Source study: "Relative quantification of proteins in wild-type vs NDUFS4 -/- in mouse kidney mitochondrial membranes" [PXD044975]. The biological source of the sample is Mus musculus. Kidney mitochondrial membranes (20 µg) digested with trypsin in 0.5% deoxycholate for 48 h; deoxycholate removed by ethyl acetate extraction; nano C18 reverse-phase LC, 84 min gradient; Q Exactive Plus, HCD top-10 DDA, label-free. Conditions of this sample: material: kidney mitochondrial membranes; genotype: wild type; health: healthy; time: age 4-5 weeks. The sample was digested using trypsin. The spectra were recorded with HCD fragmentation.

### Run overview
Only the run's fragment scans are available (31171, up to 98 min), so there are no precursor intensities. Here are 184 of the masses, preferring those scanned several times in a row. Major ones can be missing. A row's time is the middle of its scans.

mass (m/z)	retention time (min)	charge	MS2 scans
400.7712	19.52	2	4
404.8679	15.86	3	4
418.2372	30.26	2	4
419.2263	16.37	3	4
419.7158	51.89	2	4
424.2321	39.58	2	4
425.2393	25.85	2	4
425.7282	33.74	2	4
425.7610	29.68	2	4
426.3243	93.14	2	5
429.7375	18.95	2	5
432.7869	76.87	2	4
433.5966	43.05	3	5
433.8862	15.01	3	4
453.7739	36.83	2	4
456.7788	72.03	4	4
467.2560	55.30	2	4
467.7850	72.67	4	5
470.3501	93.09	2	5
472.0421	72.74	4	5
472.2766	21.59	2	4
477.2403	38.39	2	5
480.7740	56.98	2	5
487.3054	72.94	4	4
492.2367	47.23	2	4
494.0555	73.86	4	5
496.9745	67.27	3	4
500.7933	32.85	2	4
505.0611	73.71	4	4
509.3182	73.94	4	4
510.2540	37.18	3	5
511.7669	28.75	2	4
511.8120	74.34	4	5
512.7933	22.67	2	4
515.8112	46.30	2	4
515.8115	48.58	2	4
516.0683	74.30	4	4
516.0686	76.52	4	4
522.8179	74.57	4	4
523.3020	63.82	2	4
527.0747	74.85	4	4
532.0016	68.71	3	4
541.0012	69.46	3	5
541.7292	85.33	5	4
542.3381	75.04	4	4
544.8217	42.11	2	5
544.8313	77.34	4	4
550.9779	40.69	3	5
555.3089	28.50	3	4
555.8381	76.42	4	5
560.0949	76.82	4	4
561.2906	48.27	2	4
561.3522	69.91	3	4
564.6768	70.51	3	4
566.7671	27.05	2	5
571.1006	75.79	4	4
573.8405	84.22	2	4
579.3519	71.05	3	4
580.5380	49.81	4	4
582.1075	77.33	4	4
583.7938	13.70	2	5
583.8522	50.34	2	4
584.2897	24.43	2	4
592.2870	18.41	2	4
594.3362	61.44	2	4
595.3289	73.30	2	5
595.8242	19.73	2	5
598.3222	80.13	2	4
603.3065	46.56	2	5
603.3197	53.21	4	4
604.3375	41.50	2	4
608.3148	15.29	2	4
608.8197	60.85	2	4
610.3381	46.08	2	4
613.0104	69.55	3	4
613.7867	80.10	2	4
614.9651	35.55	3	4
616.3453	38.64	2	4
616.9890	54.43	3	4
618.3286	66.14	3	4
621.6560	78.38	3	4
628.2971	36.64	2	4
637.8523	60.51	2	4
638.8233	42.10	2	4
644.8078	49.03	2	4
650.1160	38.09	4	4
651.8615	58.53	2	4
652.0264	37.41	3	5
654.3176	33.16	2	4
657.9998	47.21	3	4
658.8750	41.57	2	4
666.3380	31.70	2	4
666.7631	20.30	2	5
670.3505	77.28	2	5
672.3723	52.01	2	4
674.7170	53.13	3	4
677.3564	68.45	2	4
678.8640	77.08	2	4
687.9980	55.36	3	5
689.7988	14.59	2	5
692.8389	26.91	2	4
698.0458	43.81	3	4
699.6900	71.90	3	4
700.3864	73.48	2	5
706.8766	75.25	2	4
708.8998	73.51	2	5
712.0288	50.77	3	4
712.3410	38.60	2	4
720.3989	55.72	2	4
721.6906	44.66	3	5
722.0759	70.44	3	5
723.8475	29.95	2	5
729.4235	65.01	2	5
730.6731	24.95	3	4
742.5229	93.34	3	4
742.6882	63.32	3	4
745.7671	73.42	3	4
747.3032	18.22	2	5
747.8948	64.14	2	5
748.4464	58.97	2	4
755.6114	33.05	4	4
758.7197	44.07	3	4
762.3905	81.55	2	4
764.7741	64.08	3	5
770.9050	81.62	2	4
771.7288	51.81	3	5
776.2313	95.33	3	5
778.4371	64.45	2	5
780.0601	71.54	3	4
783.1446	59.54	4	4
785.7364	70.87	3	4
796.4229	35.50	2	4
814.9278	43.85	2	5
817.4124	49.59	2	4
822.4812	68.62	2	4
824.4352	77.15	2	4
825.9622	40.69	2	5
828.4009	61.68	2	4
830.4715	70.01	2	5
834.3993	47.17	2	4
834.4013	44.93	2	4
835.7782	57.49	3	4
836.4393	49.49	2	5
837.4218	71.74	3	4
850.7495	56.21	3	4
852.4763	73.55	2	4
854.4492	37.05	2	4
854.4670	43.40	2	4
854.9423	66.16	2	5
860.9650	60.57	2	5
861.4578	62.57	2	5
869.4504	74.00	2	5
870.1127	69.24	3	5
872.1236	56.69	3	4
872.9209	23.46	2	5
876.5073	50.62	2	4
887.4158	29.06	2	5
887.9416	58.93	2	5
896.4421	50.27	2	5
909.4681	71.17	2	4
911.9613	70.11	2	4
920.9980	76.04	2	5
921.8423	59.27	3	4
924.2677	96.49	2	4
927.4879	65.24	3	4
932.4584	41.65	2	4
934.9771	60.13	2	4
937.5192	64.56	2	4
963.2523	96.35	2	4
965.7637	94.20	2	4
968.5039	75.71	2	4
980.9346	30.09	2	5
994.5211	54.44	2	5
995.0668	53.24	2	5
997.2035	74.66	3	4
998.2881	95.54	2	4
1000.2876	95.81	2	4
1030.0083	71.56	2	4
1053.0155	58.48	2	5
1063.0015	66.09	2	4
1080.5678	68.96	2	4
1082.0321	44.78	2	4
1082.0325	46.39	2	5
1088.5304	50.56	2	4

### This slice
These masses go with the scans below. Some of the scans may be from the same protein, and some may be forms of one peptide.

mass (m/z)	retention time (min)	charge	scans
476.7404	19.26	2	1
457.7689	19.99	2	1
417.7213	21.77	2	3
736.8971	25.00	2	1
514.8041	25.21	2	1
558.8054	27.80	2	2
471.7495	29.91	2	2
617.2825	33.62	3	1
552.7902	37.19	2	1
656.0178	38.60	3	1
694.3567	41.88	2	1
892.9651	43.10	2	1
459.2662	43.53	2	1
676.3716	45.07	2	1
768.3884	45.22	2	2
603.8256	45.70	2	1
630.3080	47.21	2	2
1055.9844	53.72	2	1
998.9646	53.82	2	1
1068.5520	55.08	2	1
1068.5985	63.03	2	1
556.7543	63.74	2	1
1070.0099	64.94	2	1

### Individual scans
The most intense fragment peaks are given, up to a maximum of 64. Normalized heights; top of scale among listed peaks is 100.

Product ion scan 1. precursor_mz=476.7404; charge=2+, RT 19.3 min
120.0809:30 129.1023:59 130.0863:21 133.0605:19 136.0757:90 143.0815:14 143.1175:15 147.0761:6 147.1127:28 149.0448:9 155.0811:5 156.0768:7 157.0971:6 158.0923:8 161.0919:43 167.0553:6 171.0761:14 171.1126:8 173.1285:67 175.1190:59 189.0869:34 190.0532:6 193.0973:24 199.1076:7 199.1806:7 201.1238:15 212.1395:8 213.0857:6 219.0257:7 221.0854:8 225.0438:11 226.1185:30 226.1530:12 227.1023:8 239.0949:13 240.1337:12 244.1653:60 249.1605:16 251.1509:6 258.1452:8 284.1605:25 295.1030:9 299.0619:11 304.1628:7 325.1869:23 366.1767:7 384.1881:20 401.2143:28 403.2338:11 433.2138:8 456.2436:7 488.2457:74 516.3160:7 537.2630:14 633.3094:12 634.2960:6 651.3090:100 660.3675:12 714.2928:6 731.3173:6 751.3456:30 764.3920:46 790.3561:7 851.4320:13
Matches:
#1 TSLYSPER, 0.99
From: D-beta-hydroxybutyrate dehydrogenase, mitochondrial (Bdh1, Q80XN0)
Assignments: 136.08: Y immonium, 158.09: y1-NH3, 161.09: a2, 171.08: b2-H2O, 173.13: internal SL-CO, 175.12: y1, 189.09: b2, 199.11: internal PE-CO, 201.12: internal SL, 227.10: internal PE, 284.16: b3-H2O, 304.16: y2, 384.19: y3-NH3, 401.21: y3, 488.25: y4, 651.31: y5, 764.39: y6, 851.43: y7

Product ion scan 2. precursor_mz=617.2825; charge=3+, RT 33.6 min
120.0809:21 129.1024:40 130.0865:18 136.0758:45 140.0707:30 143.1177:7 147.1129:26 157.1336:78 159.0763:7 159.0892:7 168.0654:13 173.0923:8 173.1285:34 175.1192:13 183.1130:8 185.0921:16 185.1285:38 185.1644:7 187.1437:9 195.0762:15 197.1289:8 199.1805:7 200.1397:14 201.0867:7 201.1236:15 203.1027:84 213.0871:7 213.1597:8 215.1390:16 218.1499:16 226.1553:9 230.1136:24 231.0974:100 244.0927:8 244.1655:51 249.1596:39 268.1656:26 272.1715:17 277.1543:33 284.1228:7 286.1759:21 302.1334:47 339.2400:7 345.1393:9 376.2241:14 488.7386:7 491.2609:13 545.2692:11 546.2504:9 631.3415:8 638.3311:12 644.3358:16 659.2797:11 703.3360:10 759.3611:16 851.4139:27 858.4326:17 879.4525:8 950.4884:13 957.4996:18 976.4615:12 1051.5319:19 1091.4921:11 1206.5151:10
Matches:
#1 TEAITQDN[Deamidated]GGSHFSWAK, 0.99
From: Probable D-lactate dehydrogenase, mitochondrial (Ldhd, Q7TNG8)
Assignments: 120.08: F immonium, 129.10: y1-H2O, 130.09: y1-NH3, 147.11: y1, 159.09: W immonium, 200.14: y2-H2O, 201.12: y2-NH3, 203.10: a2, 213.09: b2-H2O, 218.15: y2, 231.10: b2, 268.17: internal AIT-H2O, 284.12: b3-H2O, 286.18: internal AIT, 302.13: b3, 345.14: internal TQD, 488.74: y9^2, 491.26: y4, 546.25: y10^2, 638.33: y5, 659.28: y12-NH3^2, 759.36: b7, 976.46: y9, 1091.49: y10, 1206.52: y11

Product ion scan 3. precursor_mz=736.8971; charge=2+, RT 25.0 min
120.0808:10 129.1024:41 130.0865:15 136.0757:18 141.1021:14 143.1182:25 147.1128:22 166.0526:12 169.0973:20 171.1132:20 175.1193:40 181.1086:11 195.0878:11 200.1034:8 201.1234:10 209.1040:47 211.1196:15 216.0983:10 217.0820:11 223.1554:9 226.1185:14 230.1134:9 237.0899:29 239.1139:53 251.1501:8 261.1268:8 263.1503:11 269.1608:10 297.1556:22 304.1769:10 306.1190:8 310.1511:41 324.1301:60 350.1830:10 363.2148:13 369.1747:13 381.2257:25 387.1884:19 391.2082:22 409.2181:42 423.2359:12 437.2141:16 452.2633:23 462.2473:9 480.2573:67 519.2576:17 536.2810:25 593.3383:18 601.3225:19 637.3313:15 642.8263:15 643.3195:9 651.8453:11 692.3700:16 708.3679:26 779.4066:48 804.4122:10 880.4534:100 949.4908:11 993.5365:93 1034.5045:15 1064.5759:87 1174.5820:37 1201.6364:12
Matches:
#1 AVTHALTAATPYTR, 0.99
From: D-beta-hydroxybutyrate dehydrogenase, mitochondrial (Bdh1, Q80XN0)
Assignments: 136.08: Y immonium, 143.12: a2, 171.11: b2, 175.12: y1, 181.11: internal HA-CO, 201.12: internal VT, 209.10: internal HA, 211.12: internal TH-CO, 239.11: internal TH, 310.15: internal THA, 381.23: a4, 391.21: b4-H2O, 409.22: b4, 423.24: internal THAL, 452.26: a5, 462.25: b5-H2O, 480.26: b5, 519.26: y4-NH3, 536.28: y4, 593.34: b6, 601.32: y11^2, 637.33: y5, 651.85: y12^2, 692.37: y13-H2O^2, 708.37: y6, 779.41: y7, 880.45: y8, 993.54: y9, 1064.58: y10, 1201.64: y11

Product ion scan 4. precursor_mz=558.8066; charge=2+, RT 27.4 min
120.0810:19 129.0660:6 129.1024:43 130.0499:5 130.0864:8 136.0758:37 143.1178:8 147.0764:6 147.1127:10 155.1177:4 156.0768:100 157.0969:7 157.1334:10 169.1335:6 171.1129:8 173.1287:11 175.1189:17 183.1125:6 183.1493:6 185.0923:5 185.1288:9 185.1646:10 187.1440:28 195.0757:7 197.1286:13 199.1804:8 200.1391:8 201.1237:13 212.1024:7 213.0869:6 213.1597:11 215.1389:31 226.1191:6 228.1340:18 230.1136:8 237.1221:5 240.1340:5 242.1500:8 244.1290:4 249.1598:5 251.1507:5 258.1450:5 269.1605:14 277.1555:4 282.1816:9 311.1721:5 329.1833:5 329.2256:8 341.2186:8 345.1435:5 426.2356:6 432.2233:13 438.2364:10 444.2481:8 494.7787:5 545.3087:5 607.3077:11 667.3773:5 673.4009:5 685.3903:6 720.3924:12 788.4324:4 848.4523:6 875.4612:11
Matches:
#1 GAISDKIYIH, 0.99
From: D-beta-hydroxybutyrate dehydrogenase, mitochondrial (Bdh1, Q80XN0)
Assignments: 129.07: b2, 136.08: Y immonium, 156.08: y1, 242.15: b3, 251.15: y2-H2O, 269.16: y2, 311.17: b4-H2O, 329.18: b4, 432.22: y3, 438.24: y7^2, 444.25: internal ISDK, 494.78: y8^2, 545.31: y4, 667.38: b7-H2O, 673.40: y5, 685.39: b7, 788.43: y6, 848.45: b8, 875.46: y7

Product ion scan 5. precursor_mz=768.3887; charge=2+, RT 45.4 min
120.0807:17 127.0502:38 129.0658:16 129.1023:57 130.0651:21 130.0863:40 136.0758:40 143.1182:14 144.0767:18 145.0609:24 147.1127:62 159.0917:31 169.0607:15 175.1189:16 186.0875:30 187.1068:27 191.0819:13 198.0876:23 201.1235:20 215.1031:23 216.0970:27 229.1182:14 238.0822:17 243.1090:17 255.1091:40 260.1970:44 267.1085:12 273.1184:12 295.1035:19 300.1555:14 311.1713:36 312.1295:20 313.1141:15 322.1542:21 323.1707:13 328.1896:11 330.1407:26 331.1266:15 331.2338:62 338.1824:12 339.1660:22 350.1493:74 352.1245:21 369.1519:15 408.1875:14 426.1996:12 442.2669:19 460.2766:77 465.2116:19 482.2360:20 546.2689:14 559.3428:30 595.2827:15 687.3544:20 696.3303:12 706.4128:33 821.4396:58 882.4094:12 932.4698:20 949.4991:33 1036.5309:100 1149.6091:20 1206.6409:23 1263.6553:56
Matches:
#1 GSQGGLSQDFVEALK, 0.99
From: Probable D-lactate dehydrogenase, mitochondrial (Ldhd, Q7TNG8)
Assignments: 120.08: F immonium, 127.05: b2-H2O, 129.10: y1-H2O, 130.09: y1-NH3, 145.06: b2, 147.11: y1, 186.09: internal QG, 198.09: internal SQ-H2O, 201.12: internal LS, 216.10: internal SQ, 229.12: internal VE, 243.11: internal QGG, 255.11: b3-H2O, 260.20: y2, 273.12: b3, 300.16: internal VEA, 312.13: b4-H2O, 313.11: b4-NH3, 330.14: b4, 331.13: internal SQD, 331.23: y3, 369.15: b5-H2O, 442.27: y4-H2O, 460.28: y4, 482.24: b6-H2O, 559.34: y5, 687.35: y13-H2O^2, 706.41: y6, 821.44: y7, 932.47: y8-NH3, 949.50: y8, 1036.53: y9, 1149.61: y10, 1206.64: y11, 1263.66: y12

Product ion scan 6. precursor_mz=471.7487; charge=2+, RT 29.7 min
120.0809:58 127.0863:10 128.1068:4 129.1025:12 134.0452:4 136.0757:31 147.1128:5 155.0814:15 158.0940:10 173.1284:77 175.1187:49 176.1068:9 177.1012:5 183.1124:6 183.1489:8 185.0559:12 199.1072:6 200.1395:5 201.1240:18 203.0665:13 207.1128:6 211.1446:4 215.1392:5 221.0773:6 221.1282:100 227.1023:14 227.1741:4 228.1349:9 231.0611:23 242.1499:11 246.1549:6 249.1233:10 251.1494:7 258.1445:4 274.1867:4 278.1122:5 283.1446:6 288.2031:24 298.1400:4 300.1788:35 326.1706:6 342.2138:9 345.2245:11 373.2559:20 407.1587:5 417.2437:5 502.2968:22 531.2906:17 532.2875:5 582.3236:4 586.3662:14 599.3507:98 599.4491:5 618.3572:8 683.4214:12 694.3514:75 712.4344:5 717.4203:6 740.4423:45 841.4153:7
Matches:
#1 DDLPEVVR, 0.99
From: D-beta-hydroxybutyrate dehydrogenase, mitochondrial (Bdh1, Q80XN0)
Assignments: 158.09: y1-NH3, 175.12: y1, 203.07: a2, 231.06: b2, 274.19: y2, 300.18: y5^2, 326.17: internal DLP, 373.26: y3, 502.30: y4, 582.32: y5-NH3, 599.35: y5, 712.43: y6

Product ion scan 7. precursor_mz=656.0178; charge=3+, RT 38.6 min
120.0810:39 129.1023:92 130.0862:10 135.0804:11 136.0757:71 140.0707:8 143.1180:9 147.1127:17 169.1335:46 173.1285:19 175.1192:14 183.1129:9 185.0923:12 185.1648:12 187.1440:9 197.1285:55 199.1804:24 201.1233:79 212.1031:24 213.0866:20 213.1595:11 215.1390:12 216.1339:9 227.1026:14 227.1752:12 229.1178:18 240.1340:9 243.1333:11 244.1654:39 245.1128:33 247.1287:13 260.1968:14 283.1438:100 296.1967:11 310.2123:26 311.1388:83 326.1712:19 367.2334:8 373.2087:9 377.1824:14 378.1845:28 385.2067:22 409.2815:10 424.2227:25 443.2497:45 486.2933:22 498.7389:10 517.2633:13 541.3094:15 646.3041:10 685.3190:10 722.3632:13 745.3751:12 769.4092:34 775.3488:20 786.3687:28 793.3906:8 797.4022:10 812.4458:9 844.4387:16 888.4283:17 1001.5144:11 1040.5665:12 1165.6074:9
Matches:
#1 ETLISEKPDLAPGEPELK, 0.90
From: Organic solute transporter subunit beta (Slc51b, Q80WK2)
Assignments: 129.10: y1-H2O, 130.09: y1-NH3, 147.11: y1, 213.09: b2-H2O, 260.20: y2, 326.17: b3-H2O, 385.21: y7^2, 486.29: y4, 769.41: y7, 1165.61: y11
Another precursor seems to contribute: VGIPVVAVESDPK (2+), giving 244.17: y2, 367.23: b4, 745.38: y7, 844.44: y8, 1040.57: y10

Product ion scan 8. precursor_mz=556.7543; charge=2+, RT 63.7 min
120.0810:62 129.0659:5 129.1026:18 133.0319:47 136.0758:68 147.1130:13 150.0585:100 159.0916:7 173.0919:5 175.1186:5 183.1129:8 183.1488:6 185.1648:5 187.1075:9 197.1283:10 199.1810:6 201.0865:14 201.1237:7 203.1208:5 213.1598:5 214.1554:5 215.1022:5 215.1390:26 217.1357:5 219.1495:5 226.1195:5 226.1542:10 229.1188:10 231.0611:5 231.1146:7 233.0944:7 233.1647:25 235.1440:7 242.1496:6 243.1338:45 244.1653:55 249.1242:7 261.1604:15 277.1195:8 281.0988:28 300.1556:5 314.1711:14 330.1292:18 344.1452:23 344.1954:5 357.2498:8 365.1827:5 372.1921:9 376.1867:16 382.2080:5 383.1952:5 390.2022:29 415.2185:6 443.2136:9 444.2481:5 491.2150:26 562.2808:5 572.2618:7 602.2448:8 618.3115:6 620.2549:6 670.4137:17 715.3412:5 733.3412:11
Matches:
#1 IEFLDDVMM, 0.99
From: Probable D-lactate dehydrogenase, mitochondrial (Ldhd, Q7TNG8)
Assignments: 120.08: F immonium, 150.06: y1, 215.14: a2, 243.13: b2, 281.10: y2, 330.13: internal DDV, 344.15: internal LDD, 372.19: b3-H2O, 376.19: internal FLD, 390.20: b3, 443.21: internal LDDV, 491.22: internal FLDD, 618.31: b5, 733.34: b6

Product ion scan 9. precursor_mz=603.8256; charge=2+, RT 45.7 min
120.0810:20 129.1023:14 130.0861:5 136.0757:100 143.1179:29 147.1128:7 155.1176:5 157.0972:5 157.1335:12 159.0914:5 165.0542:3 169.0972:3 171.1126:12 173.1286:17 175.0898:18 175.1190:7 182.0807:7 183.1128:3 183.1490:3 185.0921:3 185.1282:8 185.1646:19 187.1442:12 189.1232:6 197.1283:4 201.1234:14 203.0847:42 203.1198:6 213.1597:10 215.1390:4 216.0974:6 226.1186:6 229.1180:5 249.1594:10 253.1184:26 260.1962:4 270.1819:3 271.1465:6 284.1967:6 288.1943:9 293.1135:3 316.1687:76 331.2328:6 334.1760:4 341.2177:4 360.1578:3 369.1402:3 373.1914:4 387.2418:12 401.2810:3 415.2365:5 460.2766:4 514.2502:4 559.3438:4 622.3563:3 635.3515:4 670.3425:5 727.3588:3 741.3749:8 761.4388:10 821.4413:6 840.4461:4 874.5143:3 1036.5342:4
Compared with scan 5, the neutral mass is about 329.13 Da lighter. Shared peaks include scan 5's y1, y2, y3, y4, y5, y7 and y9.
Matches:
#1 GLSQDFVEALK, 0.90
From: Probable D-lactate dehydrogenase, mitochondrial (Ldhd, Q7TNG8)
Assignments: 120.08: F immonium, 129.10: y1-H2O, 130.09: y1-NH3, 143.12: a2, 147.11: y1, 171.11: b2, 260.20: y2, 331.23: y3, 460.28: y4, 559.34: y5, 821.44: y7, 1036.53: y9

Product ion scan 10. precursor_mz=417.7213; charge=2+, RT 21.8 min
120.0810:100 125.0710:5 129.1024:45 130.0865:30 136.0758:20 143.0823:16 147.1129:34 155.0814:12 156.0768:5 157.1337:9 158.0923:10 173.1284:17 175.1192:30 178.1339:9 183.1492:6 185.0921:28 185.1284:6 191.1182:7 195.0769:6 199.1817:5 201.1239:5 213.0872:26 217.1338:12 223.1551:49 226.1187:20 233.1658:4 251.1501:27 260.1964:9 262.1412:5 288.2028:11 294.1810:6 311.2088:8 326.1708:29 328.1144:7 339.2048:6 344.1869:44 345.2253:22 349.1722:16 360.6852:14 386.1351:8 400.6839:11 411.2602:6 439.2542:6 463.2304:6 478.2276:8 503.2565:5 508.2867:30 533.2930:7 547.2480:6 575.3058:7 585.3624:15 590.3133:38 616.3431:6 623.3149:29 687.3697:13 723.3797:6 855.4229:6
Matches:
#1 FPGAISDK, 0.99
From: D-beta-hydroxybutyrate dehydrogenase, mitochondrial (Bdh1, Q80XN0)
Assignments: 120.08: F immonium, 129.10: y1-H2O, 130.09: y1-NH3, 147.11: y1, 217.13: a2, 226.12: internal PGA, 262.14: y2, 339.20: internal PGAI, 344.19: y7^2, 349.17: y3, 533.29: y5, 590.31: y6, 687.37: y7

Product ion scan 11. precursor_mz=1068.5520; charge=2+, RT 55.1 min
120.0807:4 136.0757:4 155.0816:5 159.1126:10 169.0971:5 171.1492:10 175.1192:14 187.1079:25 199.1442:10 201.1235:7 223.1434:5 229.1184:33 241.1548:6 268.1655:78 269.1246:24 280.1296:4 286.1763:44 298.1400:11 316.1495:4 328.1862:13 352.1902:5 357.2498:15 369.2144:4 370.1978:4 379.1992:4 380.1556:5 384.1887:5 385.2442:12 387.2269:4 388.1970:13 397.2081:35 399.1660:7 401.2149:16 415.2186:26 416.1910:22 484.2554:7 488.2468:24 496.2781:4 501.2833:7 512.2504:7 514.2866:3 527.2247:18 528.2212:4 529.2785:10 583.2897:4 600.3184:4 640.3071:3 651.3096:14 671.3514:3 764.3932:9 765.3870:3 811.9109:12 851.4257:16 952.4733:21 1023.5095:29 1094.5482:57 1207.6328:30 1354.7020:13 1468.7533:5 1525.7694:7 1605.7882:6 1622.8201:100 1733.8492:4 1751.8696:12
Relative to scan 1, this peptide measures about 1183.62 Da heavier. Recurring here: that scan's y1, y3, y4, y5, y6 and y7.
Matches:
#1 VSVVEPGNFIAATSLYSPER, 0.99
From: D-beta-hydroxybutyrate dehydrogenase, mitochondrial (Bdh1, Q80XN0)
Assignments: 120.08: F immonium, 136.08: Y immonium, 155.08: internal PG, 159.11: a2, 169.10: b2-H2O, 171.15: internal VV-CO, 175.12: y1, 187.11: b2, 199.14: internal VV, 201.12: internal SL, 229.12: internal VE, 268.17: b3-H2O, 269.12: internal PGN, 286.18: b3, 328.19: internal VVE, 357.25: a4, 384.19: y3-NH3, 385.24: b4, 401.21: y3, 415.22: internal SVVE, 416.19: internal PGNF, 488.25: y4, 496.28: b5-H2O, 514.29: b5, 529.28: internal PGNFI, 600.32: internal PGNFIA, 651.31: y5, 764.39: y6, 811.91: y15^2, 851.43: y7, 952.47: y8, 1023.51: y9, 1094.55: y10, 1207.63: y11, 1354.70: y12, 1468.75: y13, 1525.77: y14, 1605.79: y15-NH3, 1622.82: y15, 1733.85: y16-H2O, 1751.87: y16

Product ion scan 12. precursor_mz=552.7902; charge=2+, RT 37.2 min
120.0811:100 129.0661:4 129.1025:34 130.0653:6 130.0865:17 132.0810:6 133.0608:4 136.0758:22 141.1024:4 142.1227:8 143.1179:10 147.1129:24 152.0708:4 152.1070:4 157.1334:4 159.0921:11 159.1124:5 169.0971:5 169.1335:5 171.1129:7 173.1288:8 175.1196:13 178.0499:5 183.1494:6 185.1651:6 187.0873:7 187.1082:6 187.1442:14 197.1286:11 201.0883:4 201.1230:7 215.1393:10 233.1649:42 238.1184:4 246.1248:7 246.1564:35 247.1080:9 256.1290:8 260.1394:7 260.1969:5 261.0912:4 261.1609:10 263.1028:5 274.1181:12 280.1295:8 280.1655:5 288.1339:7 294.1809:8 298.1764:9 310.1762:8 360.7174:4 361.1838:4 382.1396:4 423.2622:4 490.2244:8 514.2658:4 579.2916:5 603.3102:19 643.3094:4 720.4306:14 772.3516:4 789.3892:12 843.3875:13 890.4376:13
Matches:
#1 LTTWLEDAR, 0.99
From: Ras-related protein Rab-2A (Rab2a, P53994)
Assignments: 159.09: W immonium, 175.12: y1, 187.14: a2, 197.13: b2-H2O, 215.14: b2, 246.16: y2, 298.18: b3-H2O, 361.18: y3, 490.22: y4, 603.31: y5, 789.39: y6, 890.44: y7

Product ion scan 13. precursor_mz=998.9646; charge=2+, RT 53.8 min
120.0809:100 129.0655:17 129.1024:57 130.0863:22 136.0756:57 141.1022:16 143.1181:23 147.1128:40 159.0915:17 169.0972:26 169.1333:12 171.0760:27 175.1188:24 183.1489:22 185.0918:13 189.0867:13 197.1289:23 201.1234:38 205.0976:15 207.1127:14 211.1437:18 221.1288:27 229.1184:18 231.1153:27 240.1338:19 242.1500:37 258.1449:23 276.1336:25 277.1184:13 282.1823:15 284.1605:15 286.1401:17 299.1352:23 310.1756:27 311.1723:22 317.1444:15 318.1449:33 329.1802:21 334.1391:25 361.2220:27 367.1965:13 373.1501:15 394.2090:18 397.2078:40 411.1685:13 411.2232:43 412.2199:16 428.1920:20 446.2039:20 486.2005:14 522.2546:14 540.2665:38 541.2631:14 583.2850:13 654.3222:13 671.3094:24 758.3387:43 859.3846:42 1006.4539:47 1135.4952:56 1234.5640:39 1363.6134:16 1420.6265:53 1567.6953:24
Matches:
#1 AGISTFGEVEFTSMETYK, 0.99
From: D-beta-hydroxybutyrate dehydrogenase, mitochondrial (Bdh1, Q80XN0)
Assignments: 120.08: F immonium, 129.07: b2, 129.10: y1-H2O, 130.09: y1-NH3, 136.08: Y immonium, 147.11: y1, 171.08: internal ST-H2O, 189.09: internal ST, 201.12: internal IS, 205.10: internal FG, 229.12: internal EV, 240.13: internal GIS-H2O, 242.15: b3, 258.14: internal GIS, 277.12: internal EF, 286.14: internal GEV, 310.18: y2, 311.17: b4-H2O, 329.18: b4, 334.14: internal FGE, 411.22: y3, 412.22: b5-H2O, 522.25: y4-H2O, 540.27: y4, 671.31: y5, 758.34: y6, 859.38: y7, 1006.45: y8, 1135.50: y9, 1234.56: y10, 1363.61: y11, 1420.63: y12, 1567.70: y13

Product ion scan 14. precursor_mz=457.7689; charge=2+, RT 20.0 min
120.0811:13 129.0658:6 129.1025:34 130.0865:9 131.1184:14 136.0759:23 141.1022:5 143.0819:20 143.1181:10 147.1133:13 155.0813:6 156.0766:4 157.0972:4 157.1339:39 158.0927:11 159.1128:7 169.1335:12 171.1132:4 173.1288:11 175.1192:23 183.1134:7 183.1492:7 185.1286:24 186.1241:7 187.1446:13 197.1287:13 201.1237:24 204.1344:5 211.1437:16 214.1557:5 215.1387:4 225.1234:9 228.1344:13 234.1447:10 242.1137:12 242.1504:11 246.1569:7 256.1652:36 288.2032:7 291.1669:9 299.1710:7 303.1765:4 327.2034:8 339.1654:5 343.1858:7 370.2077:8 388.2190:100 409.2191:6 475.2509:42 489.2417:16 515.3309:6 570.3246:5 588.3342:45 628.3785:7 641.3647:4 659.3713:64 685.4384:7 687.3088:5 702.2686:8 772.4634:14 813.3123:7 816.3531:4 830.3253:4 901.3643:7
Matches:
#1 AALALSPGSK, 0.99
From: Probable D-lactate dehydrogenase, mitochondrial (Ldhd, Q7TNG8)
Assignments: 129.10: y1-H2O, 130.09: y1-NH3, 143.08: b2, 147.11: y1, 155.08: internal PG, 157.13: internal AL-CO, 173.13: internal LS-CO, 183.11: internal LS-H2O, 185.13: internal AL, 201.12: internal LS, 234.14: y2, 242.11: internal SPG, 256.17: b3, 291.17: y3, 327.20: b4, 370.21: y4-H2O, 388.22: y4, 475.25: y5, 570.32: y6-H2O, 588.33: y6, 641.36: y7-H2O, 659.37: y7, 772.46: y8

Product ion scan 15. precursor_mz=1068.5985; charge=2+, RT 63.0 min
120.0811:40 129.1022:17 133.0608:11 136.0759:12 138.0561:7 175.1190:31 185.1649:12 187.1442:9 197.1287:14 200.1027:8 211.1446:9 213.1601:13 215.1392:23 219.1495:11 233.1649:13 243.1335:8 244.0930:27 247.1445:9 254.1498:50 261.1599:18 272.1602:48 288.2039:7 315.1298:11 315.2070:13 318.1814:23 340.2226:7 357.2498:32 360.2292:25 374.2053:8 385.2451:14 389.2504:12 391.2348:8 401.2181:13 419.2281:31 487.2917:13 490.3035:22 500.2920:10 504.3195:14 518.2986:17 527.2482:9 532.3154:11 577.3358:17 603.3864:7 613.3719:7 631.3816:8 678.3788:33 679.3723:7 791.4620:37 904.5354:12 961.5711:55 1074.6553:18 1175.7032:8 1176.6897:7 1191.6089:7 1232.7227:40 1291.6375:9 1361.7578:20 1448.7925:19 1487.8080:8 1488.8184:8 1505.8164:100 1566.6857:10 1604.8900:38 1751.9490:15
Matches:
#1 LTGLFVGSEGTLGIITSTTLR, 0.99
From: Probable D-lactate dehydrogenase, mitochondrial (Ldhd, Q7TNG8)
Assignments: 120.08: F immonium, 175.12: y1, 187.14: a2, 197.13: b2-H2O, 215.14: b2, 219.15: internal FV-CO, 233.16: internal LF-CO, 247.14: internal FV, 254.15: b3-H2O, 261.16: internal LF, 272.16: b3, 288.20: y2, 318.18: internal GLF, 357.25: a4, 360.23: internal LFV, 385.25: b4, 389.25: y3, 419.23: internal TGLF, 490.30: y4, 504.32: a5, 532.32: b5, 577.34: y5, 603.39: a6, 613.37: b6-H2O, 631.38: b6, 678.38: y6, 791.46: y7, 904.54: y8, 961.57: y9, 1074.66: y10, 1175.70: y11, 1232.72: y12, 1361.76: y13, 1448.79: y14, 1487.81: y15-H2O, 1488.82: y15-H2O+i, 1505.82: y15, 1604.89: y16, 1751.95: y17

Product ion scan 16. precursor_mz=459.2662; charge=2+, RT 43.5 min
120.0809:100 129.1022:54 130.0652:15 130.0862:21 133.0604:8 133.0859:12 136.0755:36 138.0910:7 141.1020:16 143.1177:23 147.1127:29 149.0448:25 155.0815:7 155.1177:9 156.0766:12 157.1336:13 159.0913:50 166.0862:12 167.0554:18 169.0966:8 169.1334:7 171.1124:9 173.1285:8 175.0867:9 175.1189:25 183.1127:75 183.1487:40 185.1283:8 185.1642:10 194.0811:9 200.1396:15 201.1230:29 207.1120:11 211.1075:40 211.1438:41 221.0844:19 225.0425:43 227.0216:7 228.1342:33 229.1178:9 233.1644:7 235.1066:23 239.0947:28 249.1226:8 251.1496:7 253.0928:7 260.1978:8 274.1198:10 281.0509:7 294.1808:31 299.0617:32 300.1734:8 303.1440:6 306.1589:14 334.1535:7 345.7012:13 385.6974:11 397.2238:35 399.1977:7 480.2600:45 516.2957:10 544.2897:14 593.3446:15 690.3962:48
Matches:
#1 LNPLWFK, 0.98
From: Hydroxysteroid dehydrogenase-like protein 2 (Hsdl2, Q2TPA8)
Assignments: 120.08: F immonium, 129.10: y1-H2O, 130.09: y1-NH3, 147.11: y1, 159.09: W immonium, 200.14: a2, 211.11: b2-NH3, 228.13: b2, 294.18: y2, 345.70: y5^2, 397.22: internal PLW, 480.26: y3, 544.29: internal PLWF, 593.34: y4, 690.40: y5

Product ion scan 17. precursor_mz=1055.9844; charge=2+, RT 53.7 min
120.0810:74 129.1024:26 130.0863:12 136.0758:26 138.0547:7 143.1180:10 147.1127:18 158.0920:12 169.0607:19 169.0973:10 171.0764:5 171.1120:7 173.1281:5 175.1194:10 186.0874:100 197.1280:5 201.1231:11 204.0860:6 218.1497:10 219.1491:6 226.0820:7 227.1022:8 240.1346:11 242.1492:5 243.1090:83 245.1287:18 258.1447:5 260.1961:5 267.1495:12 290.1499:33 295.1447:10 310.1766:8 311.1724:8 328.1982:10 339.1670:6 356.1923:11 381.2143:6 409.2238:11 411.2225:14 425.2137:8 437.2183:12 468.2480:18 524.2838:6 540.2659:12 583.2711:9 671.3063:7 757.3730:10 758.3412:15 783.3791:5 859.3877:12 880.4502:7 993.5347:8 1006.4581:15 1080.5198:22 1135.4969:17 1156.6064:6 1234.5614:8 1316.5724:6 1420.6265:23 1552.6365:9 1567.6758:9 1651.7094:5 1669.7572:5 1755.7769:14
Against scan 13, the neutral mass is about 114.04 Da heavier. Recurring here: scan 13's y4, y5, y6, y7, y8, y9, y10 and y12. Shifted by that mass: scan 13's b2 to 243.11 (b3 here), b3 to 356.19 (b4 here).
Matches:
#1 NAGISTFGEVEFTSMETYK, 0.99
From: D-beta-hydroxybutyrate dehydrogenase, mitochondrial (Bdh1, Q80XN0)
Assignments: 120.08: F immonium, 129.10: y1-H2O, 130.09: y1-NH3, 136.08: Y immonium, 143.12: internal GI-CO, 147.11: y1, 158.09: a2, 169.06: b2-NH3, 171.11: internal GI, 173.13: internal IS-CO, 186.09: b2, 201.12: internal IS, 226.08: b3-NH3, 240.13: internal GIS-H2O, 242.15: internal AGI, 243.11: b3, 258.14: internal GIS, 310.18: y2, 328.20: a4, 339.17: b4-NH3, 356.19: b4, 411.22: y3, 425.21: b5-H2O, 540.27: y4, 671.31: y5, 758.34: y6, 859.39: y7, 1006.46: y8, 1135.50: y9, 1234.56: y10, 1420.63: y12, 1651.71: y14-NH3, 1755.78: y15

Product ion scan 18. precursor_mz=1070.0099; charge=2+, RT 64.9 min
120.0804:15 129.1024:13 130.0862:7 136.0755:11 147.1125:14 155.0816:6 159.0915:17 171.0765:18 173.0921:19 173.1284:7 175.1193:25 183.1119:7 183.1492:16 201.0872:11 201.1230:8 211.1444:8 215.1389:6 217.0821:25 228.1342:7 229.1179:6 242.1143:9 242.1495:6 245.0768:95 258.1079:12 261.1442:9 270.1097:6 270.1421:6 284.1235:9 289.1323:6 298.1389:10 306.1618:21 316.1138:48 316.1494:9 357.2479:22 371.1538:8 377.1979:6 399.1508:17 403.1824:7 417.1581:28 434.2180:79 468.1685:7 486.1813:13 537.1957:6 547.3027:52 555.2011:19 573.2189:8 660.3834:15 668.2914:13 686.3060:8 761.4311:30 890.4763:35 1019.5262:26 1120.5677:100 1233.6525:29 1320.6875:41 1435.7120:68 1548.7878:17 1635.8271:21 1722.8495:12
Matches:
#1 DEATSSLDSITEETILGAMR, 0.99
From: Iron-sulfur clusters transporter ABCB7, mitochondrial (Abcb7, Q61102)
Assignments: 155.08: internal AT-H2O, 173.09: internal AT, 173.13: internal SL-CO, 175.12: y1, 183.11: internal SL-H2O, 201.09: internal EA, 201.12: internal SL, 215.14: internal IT, 217.08: a2, 229.12: internal LD, 242.15: internal LGA, 245.08: b2, 289.13: y2-NH3, 298.14: internal SLD-H2O, 306.16: y2, 316.11: b3, 316.15: internal SLD, 377.20: y3, 399.15: b4-H2O, 403.18: internal SSLD, 417.16: b4, 434.22: y4, 486.18: b5-H2O, 547.30: y5, 573.22: b6-H2O, 660.38: y6, 686.31: b7-H2O, 761.43: y7, 890.48: y8, 1019.53: y9, 1120.57: y10, 1233.65: y11, 1320.69: y12, 1435.71: y13, 1548.79: y14, 1635.83: y15, 1722.85: y16

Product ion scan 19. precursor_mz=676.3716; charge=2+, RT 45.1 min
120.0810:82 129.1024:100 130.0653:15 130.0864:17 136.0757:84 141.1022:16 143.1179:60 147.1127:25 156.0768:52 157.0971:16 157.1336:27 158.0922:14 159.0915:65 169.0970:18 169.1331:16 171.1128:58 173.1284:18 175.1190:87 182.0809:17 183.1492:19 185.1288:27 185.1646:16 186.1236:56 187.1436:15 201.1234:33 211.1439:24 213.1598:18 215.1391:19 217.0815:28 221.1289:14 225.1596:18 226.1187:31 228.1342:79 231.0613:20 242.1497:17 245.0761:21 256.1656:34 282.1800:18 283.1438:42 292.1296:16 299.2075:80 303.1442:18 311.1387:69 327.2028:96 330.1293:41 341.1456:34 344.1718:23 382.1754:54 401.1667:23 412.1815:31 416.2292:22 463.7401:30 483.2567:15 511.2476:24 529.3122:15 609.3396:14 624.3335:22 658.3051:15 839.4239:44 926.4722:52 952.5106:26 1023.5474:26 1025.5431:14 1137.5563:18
Matches:
#1 AVGVVPQDAVLFH, 0.99
From: Iron-sulfur clusters transporter ABCB7, mitochondrial (Abcb7, Q61102)
Assignments: 120.08: F immonium, 143.12: a2, 156.08: y1, 171.11: b2, 228.13: b3, 256.17: internal VGV, 299.21: a4, 303.14: y2, 327.20: b4, 341.15: internal PQD, 412.18: internal PQDA, 416.23: y3, 463.74: y8^2, 511.25: internal PQDAV, 624.33: internal PQDAVL, 926.47: y8, 1025.54: y9

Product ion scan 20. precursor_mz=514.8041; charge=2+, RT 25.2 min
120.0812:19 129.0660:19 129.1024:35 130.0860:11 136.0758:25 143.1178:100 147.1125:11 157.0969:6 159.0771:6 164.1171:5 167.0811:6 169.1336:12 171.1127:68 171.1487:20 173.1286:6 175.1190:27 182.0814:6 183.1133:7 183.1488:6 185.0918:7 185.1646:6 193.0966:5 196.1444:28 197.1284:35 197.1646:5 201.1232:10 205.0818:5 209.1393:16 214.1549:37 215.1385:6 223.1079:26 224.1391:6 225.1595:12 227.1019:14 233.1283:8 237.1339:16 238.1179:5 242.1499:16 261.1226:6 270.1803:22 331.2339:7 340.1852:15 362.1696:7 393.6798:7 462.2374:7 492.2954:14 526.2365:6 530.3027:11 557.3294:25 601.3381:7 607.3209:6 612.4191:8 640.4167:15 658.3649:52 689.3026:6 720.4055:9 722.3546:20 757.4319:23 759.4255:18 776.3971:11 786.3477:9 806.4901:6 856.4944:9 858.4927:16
Matches:
#1 AVVTTPEIAK, 0.99
From: Alanine--glyoxylate aminotransferase 2, mitochondrial (Agxt2, Q3UEG6)
Assignments: 129.10: y1-H2O, 130.09: y1-NH3, 143.12: a2, 147.11: y1, 171.11: b2, 201.12: y2-NH3, 270.18: b3, 331.23: y3, 340.19: internal PEI, 557.33: y5, 759.43: y7, 858.49: y8

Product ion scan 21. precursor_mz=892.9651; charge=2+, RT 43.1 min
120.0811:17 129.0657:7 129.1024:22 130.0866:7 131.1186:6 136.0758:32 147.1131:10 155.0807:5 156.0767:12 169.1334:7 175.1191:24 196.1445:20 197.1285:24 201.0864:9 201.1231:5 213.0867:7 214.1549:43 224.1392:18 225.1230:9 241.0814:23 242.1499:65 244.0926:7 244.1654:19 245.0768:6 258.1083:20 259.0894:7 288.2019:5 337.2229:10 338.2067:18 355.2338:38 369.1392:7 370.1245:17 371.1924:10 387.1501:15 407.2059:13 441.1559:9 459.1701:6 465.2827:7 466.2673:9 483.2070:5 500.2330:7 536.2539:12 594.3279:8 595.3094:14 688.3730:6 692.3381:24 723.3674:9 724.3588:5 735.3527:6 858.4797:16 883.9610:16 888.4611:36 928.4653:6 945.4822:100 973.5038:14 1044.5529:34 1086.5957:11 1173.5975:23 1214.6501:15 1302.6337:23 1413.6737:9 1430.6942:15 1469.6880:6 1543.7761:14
Matches:
#1 QLLQEEVGPVGVETMR, 0.99
From: Probable D-lactate dehydrogenase, mitochondrial (Ldhd, Q7TNG8)
Assignments: 155.08: internal GP, 169.13: internal PV-CO, 175.12: y1, 197.13: internal PV, 214.15: a2, 224.14: b2-H2O, 225.12: b2-NH3, 242.15: b2, 258.11: internal QE, 337.22: b3-H2O, 338.21: b3-NH3, 355.23: b3, 369.14: internal QEE-H2O, 371.19: internal LQE, 387.15: internal QEE, 407.21: y3, 465.28: b4-H2O, 466.27: b4-NH3, 500.23: internal LQEE, 536.25: y4, 594.33: b5-H2O, 595.31: b5-NH3, 692.34: y6, 723.37: b6-H2O, 883.96: p-H2O^2, 888.46: y8, 945.48: y9, 1044.55: y10, 1173.60: y11, 1302.63: y12, 1413.67: y13-NH3, 1430.69: y13, 1543.78: y14

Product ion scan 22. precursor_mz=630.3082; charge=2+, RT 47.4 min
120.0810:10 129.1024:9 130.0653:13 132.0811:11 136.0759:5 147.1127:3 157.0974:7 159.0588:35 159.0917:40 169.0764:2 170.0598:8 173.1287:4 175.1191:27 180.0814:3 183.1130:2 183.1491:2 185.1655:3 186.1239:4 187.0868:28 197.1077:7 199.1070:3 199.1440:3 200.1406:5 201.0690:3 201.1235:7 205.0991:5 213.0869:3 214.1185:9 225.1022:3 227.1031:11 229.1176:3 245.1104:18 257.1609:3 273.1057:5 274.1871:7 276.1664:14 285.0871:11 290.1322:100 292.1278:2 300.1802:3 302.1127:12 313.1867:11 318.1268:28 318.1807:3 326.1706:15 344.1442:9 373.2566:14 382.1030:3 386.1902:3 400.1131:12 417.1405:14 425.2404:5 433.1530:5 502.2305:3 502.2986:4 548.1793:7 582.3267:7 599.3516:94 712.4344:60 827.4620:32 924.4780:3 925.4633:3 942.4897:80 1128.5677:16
Against scan 6, the neutral mass is about 317.12 Da heavier. The peaks in common include that scan's y1, y2, y3, y4, y5, y5^2 and y6. Shifted by that mass: scan 6's b2 to 548.18 (b4 here).
Matches:
#1 MWDDLPEVVR, 0.99
From: D-beta-hydroxybutyrate dehydrogenase, mitochondrial (Bdh1, Q80XN0)
Assignments: 159.09: W immonium, 175.12: y1, 199.11: internal PE-CO, 199.14: internal VV, 201.12: internal DL-CO, 227.10: internal PE, 229.12: internal DL, 257.16: y2-NH3, 274.19: y2, 290.13: a2, 300.18: y5^2, 302.11: internal WD, 318.13: b2, 326.17: internal DLP, 344.14: internal DDL, 373.26: y3, 417.14: internal WDD, 425.24: internal PEVV, 433.15: b3, 502.30: y4, 548.18: b4, 582.33: y5-NH3, 599.35: y5, 712.43: y6, 827.46: y7, 924.48: y8-H2O, 925.46: y8-NH3, 942.49: y8, 1128.57: y9

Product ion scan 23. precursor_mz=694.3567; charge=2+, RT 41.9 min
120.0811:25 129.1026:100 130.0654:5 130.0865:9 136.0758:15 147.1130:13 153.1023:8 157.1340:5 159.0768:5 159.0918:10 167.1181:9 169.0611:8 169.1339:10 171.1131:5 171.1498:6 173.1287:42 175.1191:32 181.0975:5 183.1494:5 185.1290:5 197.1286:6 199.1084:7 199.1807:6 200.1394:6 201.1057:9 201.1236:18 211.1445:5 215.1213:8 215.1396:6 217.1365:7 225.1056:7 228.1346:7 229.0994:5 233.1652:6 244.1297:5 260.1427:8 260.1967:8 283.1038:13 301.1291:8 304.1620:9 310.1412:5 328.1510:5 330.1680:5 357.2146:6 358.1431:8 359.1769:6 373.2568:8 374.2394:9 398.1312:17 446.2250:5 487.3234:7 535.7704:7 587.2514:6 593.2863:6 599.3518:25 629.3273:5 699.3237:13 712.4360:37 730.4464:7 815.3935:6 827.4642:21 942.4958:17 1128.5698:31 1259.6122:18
Relative to scan 22, this peptide measures about 128.10 Da heavier. Recurring here: that scan's y1, y3, y5, y6, y7, y8 and y9. Shifted by that mass: that scan's b2 to 446.23 (b3 here).
Matches:
#1 KMWDDLPEVVR, 0.99
From: D-beta-hydroxybutyrate dehydrogenase, mitochondrial (Bdh1, Q80XN0)
Assignments: 159.09: W immonium, 175.12: y1, 260.14: b2, 373.26: y3, 446.23: b3, 599.35: y5, 712.44: y6, 827.46: y7, 942.50: y8, 1128.57: y9, 1259.61: y10

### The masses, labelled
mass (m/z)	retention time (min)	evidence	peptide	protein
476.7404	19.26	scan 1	TSLYSPER	Bdh1
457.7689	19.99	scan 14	AALALSPGSK	Ldhd
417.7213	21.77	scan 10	FPGAISDK	Bdh1
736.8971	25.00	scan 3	AVTHALTAATPYTR	Bdh1
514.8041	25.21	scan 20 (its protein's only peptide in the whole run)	AVVTTPEIAK	Agxt2 (rests on one peptide)
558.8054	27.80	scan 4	GAISDKIYIH	Bdh1
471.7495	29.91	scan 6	DDLPEVVR	Bdh1
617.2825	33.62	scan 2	TEAITQDN[Deamidated]GGSHFSWAK	Ldhd
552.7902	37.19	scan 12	LTTWLEDAR	Rab2a
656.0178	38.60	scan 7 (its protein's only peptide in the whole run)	ETLISEKPDLAPGEPELK	Slc51b (rests on one peptide)
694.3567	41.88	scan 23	KMWDDLPEVVR	Bdh1
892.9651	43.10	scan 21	QLLQEEVGPVGVETMR	Ldhd
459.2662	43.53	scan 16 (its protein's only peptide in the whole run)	LNPLWFK	Hsdl2 (rests on one peptide)
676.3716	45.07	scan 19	AVGVVPQDAVLFH	Abcb7
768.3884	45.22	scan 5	GSQGGLSQDFVEALK	Ldhd
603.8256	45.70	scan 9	GLSQDFVEALK	Ldhd
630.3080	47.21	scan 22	MWDDLPEVVR	Bdh1
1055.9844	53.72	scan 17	NAGISTFGEVEFTSMETYK	Bdh1
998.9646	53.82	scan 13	AGISTFGEVEFTSMETYK	Bdh1
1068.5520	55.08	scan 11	VSVVEPGNFIAATSLYSPER	Bdh1
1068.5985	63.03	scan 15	LTGLFVGSEGTLGIITSTTLR	Ldhd
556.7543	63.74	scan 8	IEFLDDVMM	Ldhd
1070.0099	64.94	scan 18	DEATSSLDSITEETILGAMR	Abcb7

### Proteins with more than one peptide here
- Scans 1, 3, 4, 6, 10, 11, 13, 17, 22 and 23: 10 peptides of D-beta-hydroxybutyrate dehydrogenase, mitochondrial (Bdh1, Q80XN0). These scans cover residues 144-162, 233-252, 259-269, 301-314 and 332-343 of its 343 residues.
- Scans 2, 5, 8, 9, 14, 15 and 21: 7 peptides of Probable D-lactate dehydrogenase, mitochondrial (Ldhd, Q7TNG8). These scans cover residues 22-36, 218-238, 276-284, 319-335, 353-362 and 451-466 of its 484 residues.
- Scans 18 and 19: 2 peptides of Iron-sulfur clusters transporter ABCB7, mitochondrial (Abcb7, Q61102). These scans cover residues 547-559 and 633-652 of its 752 residues.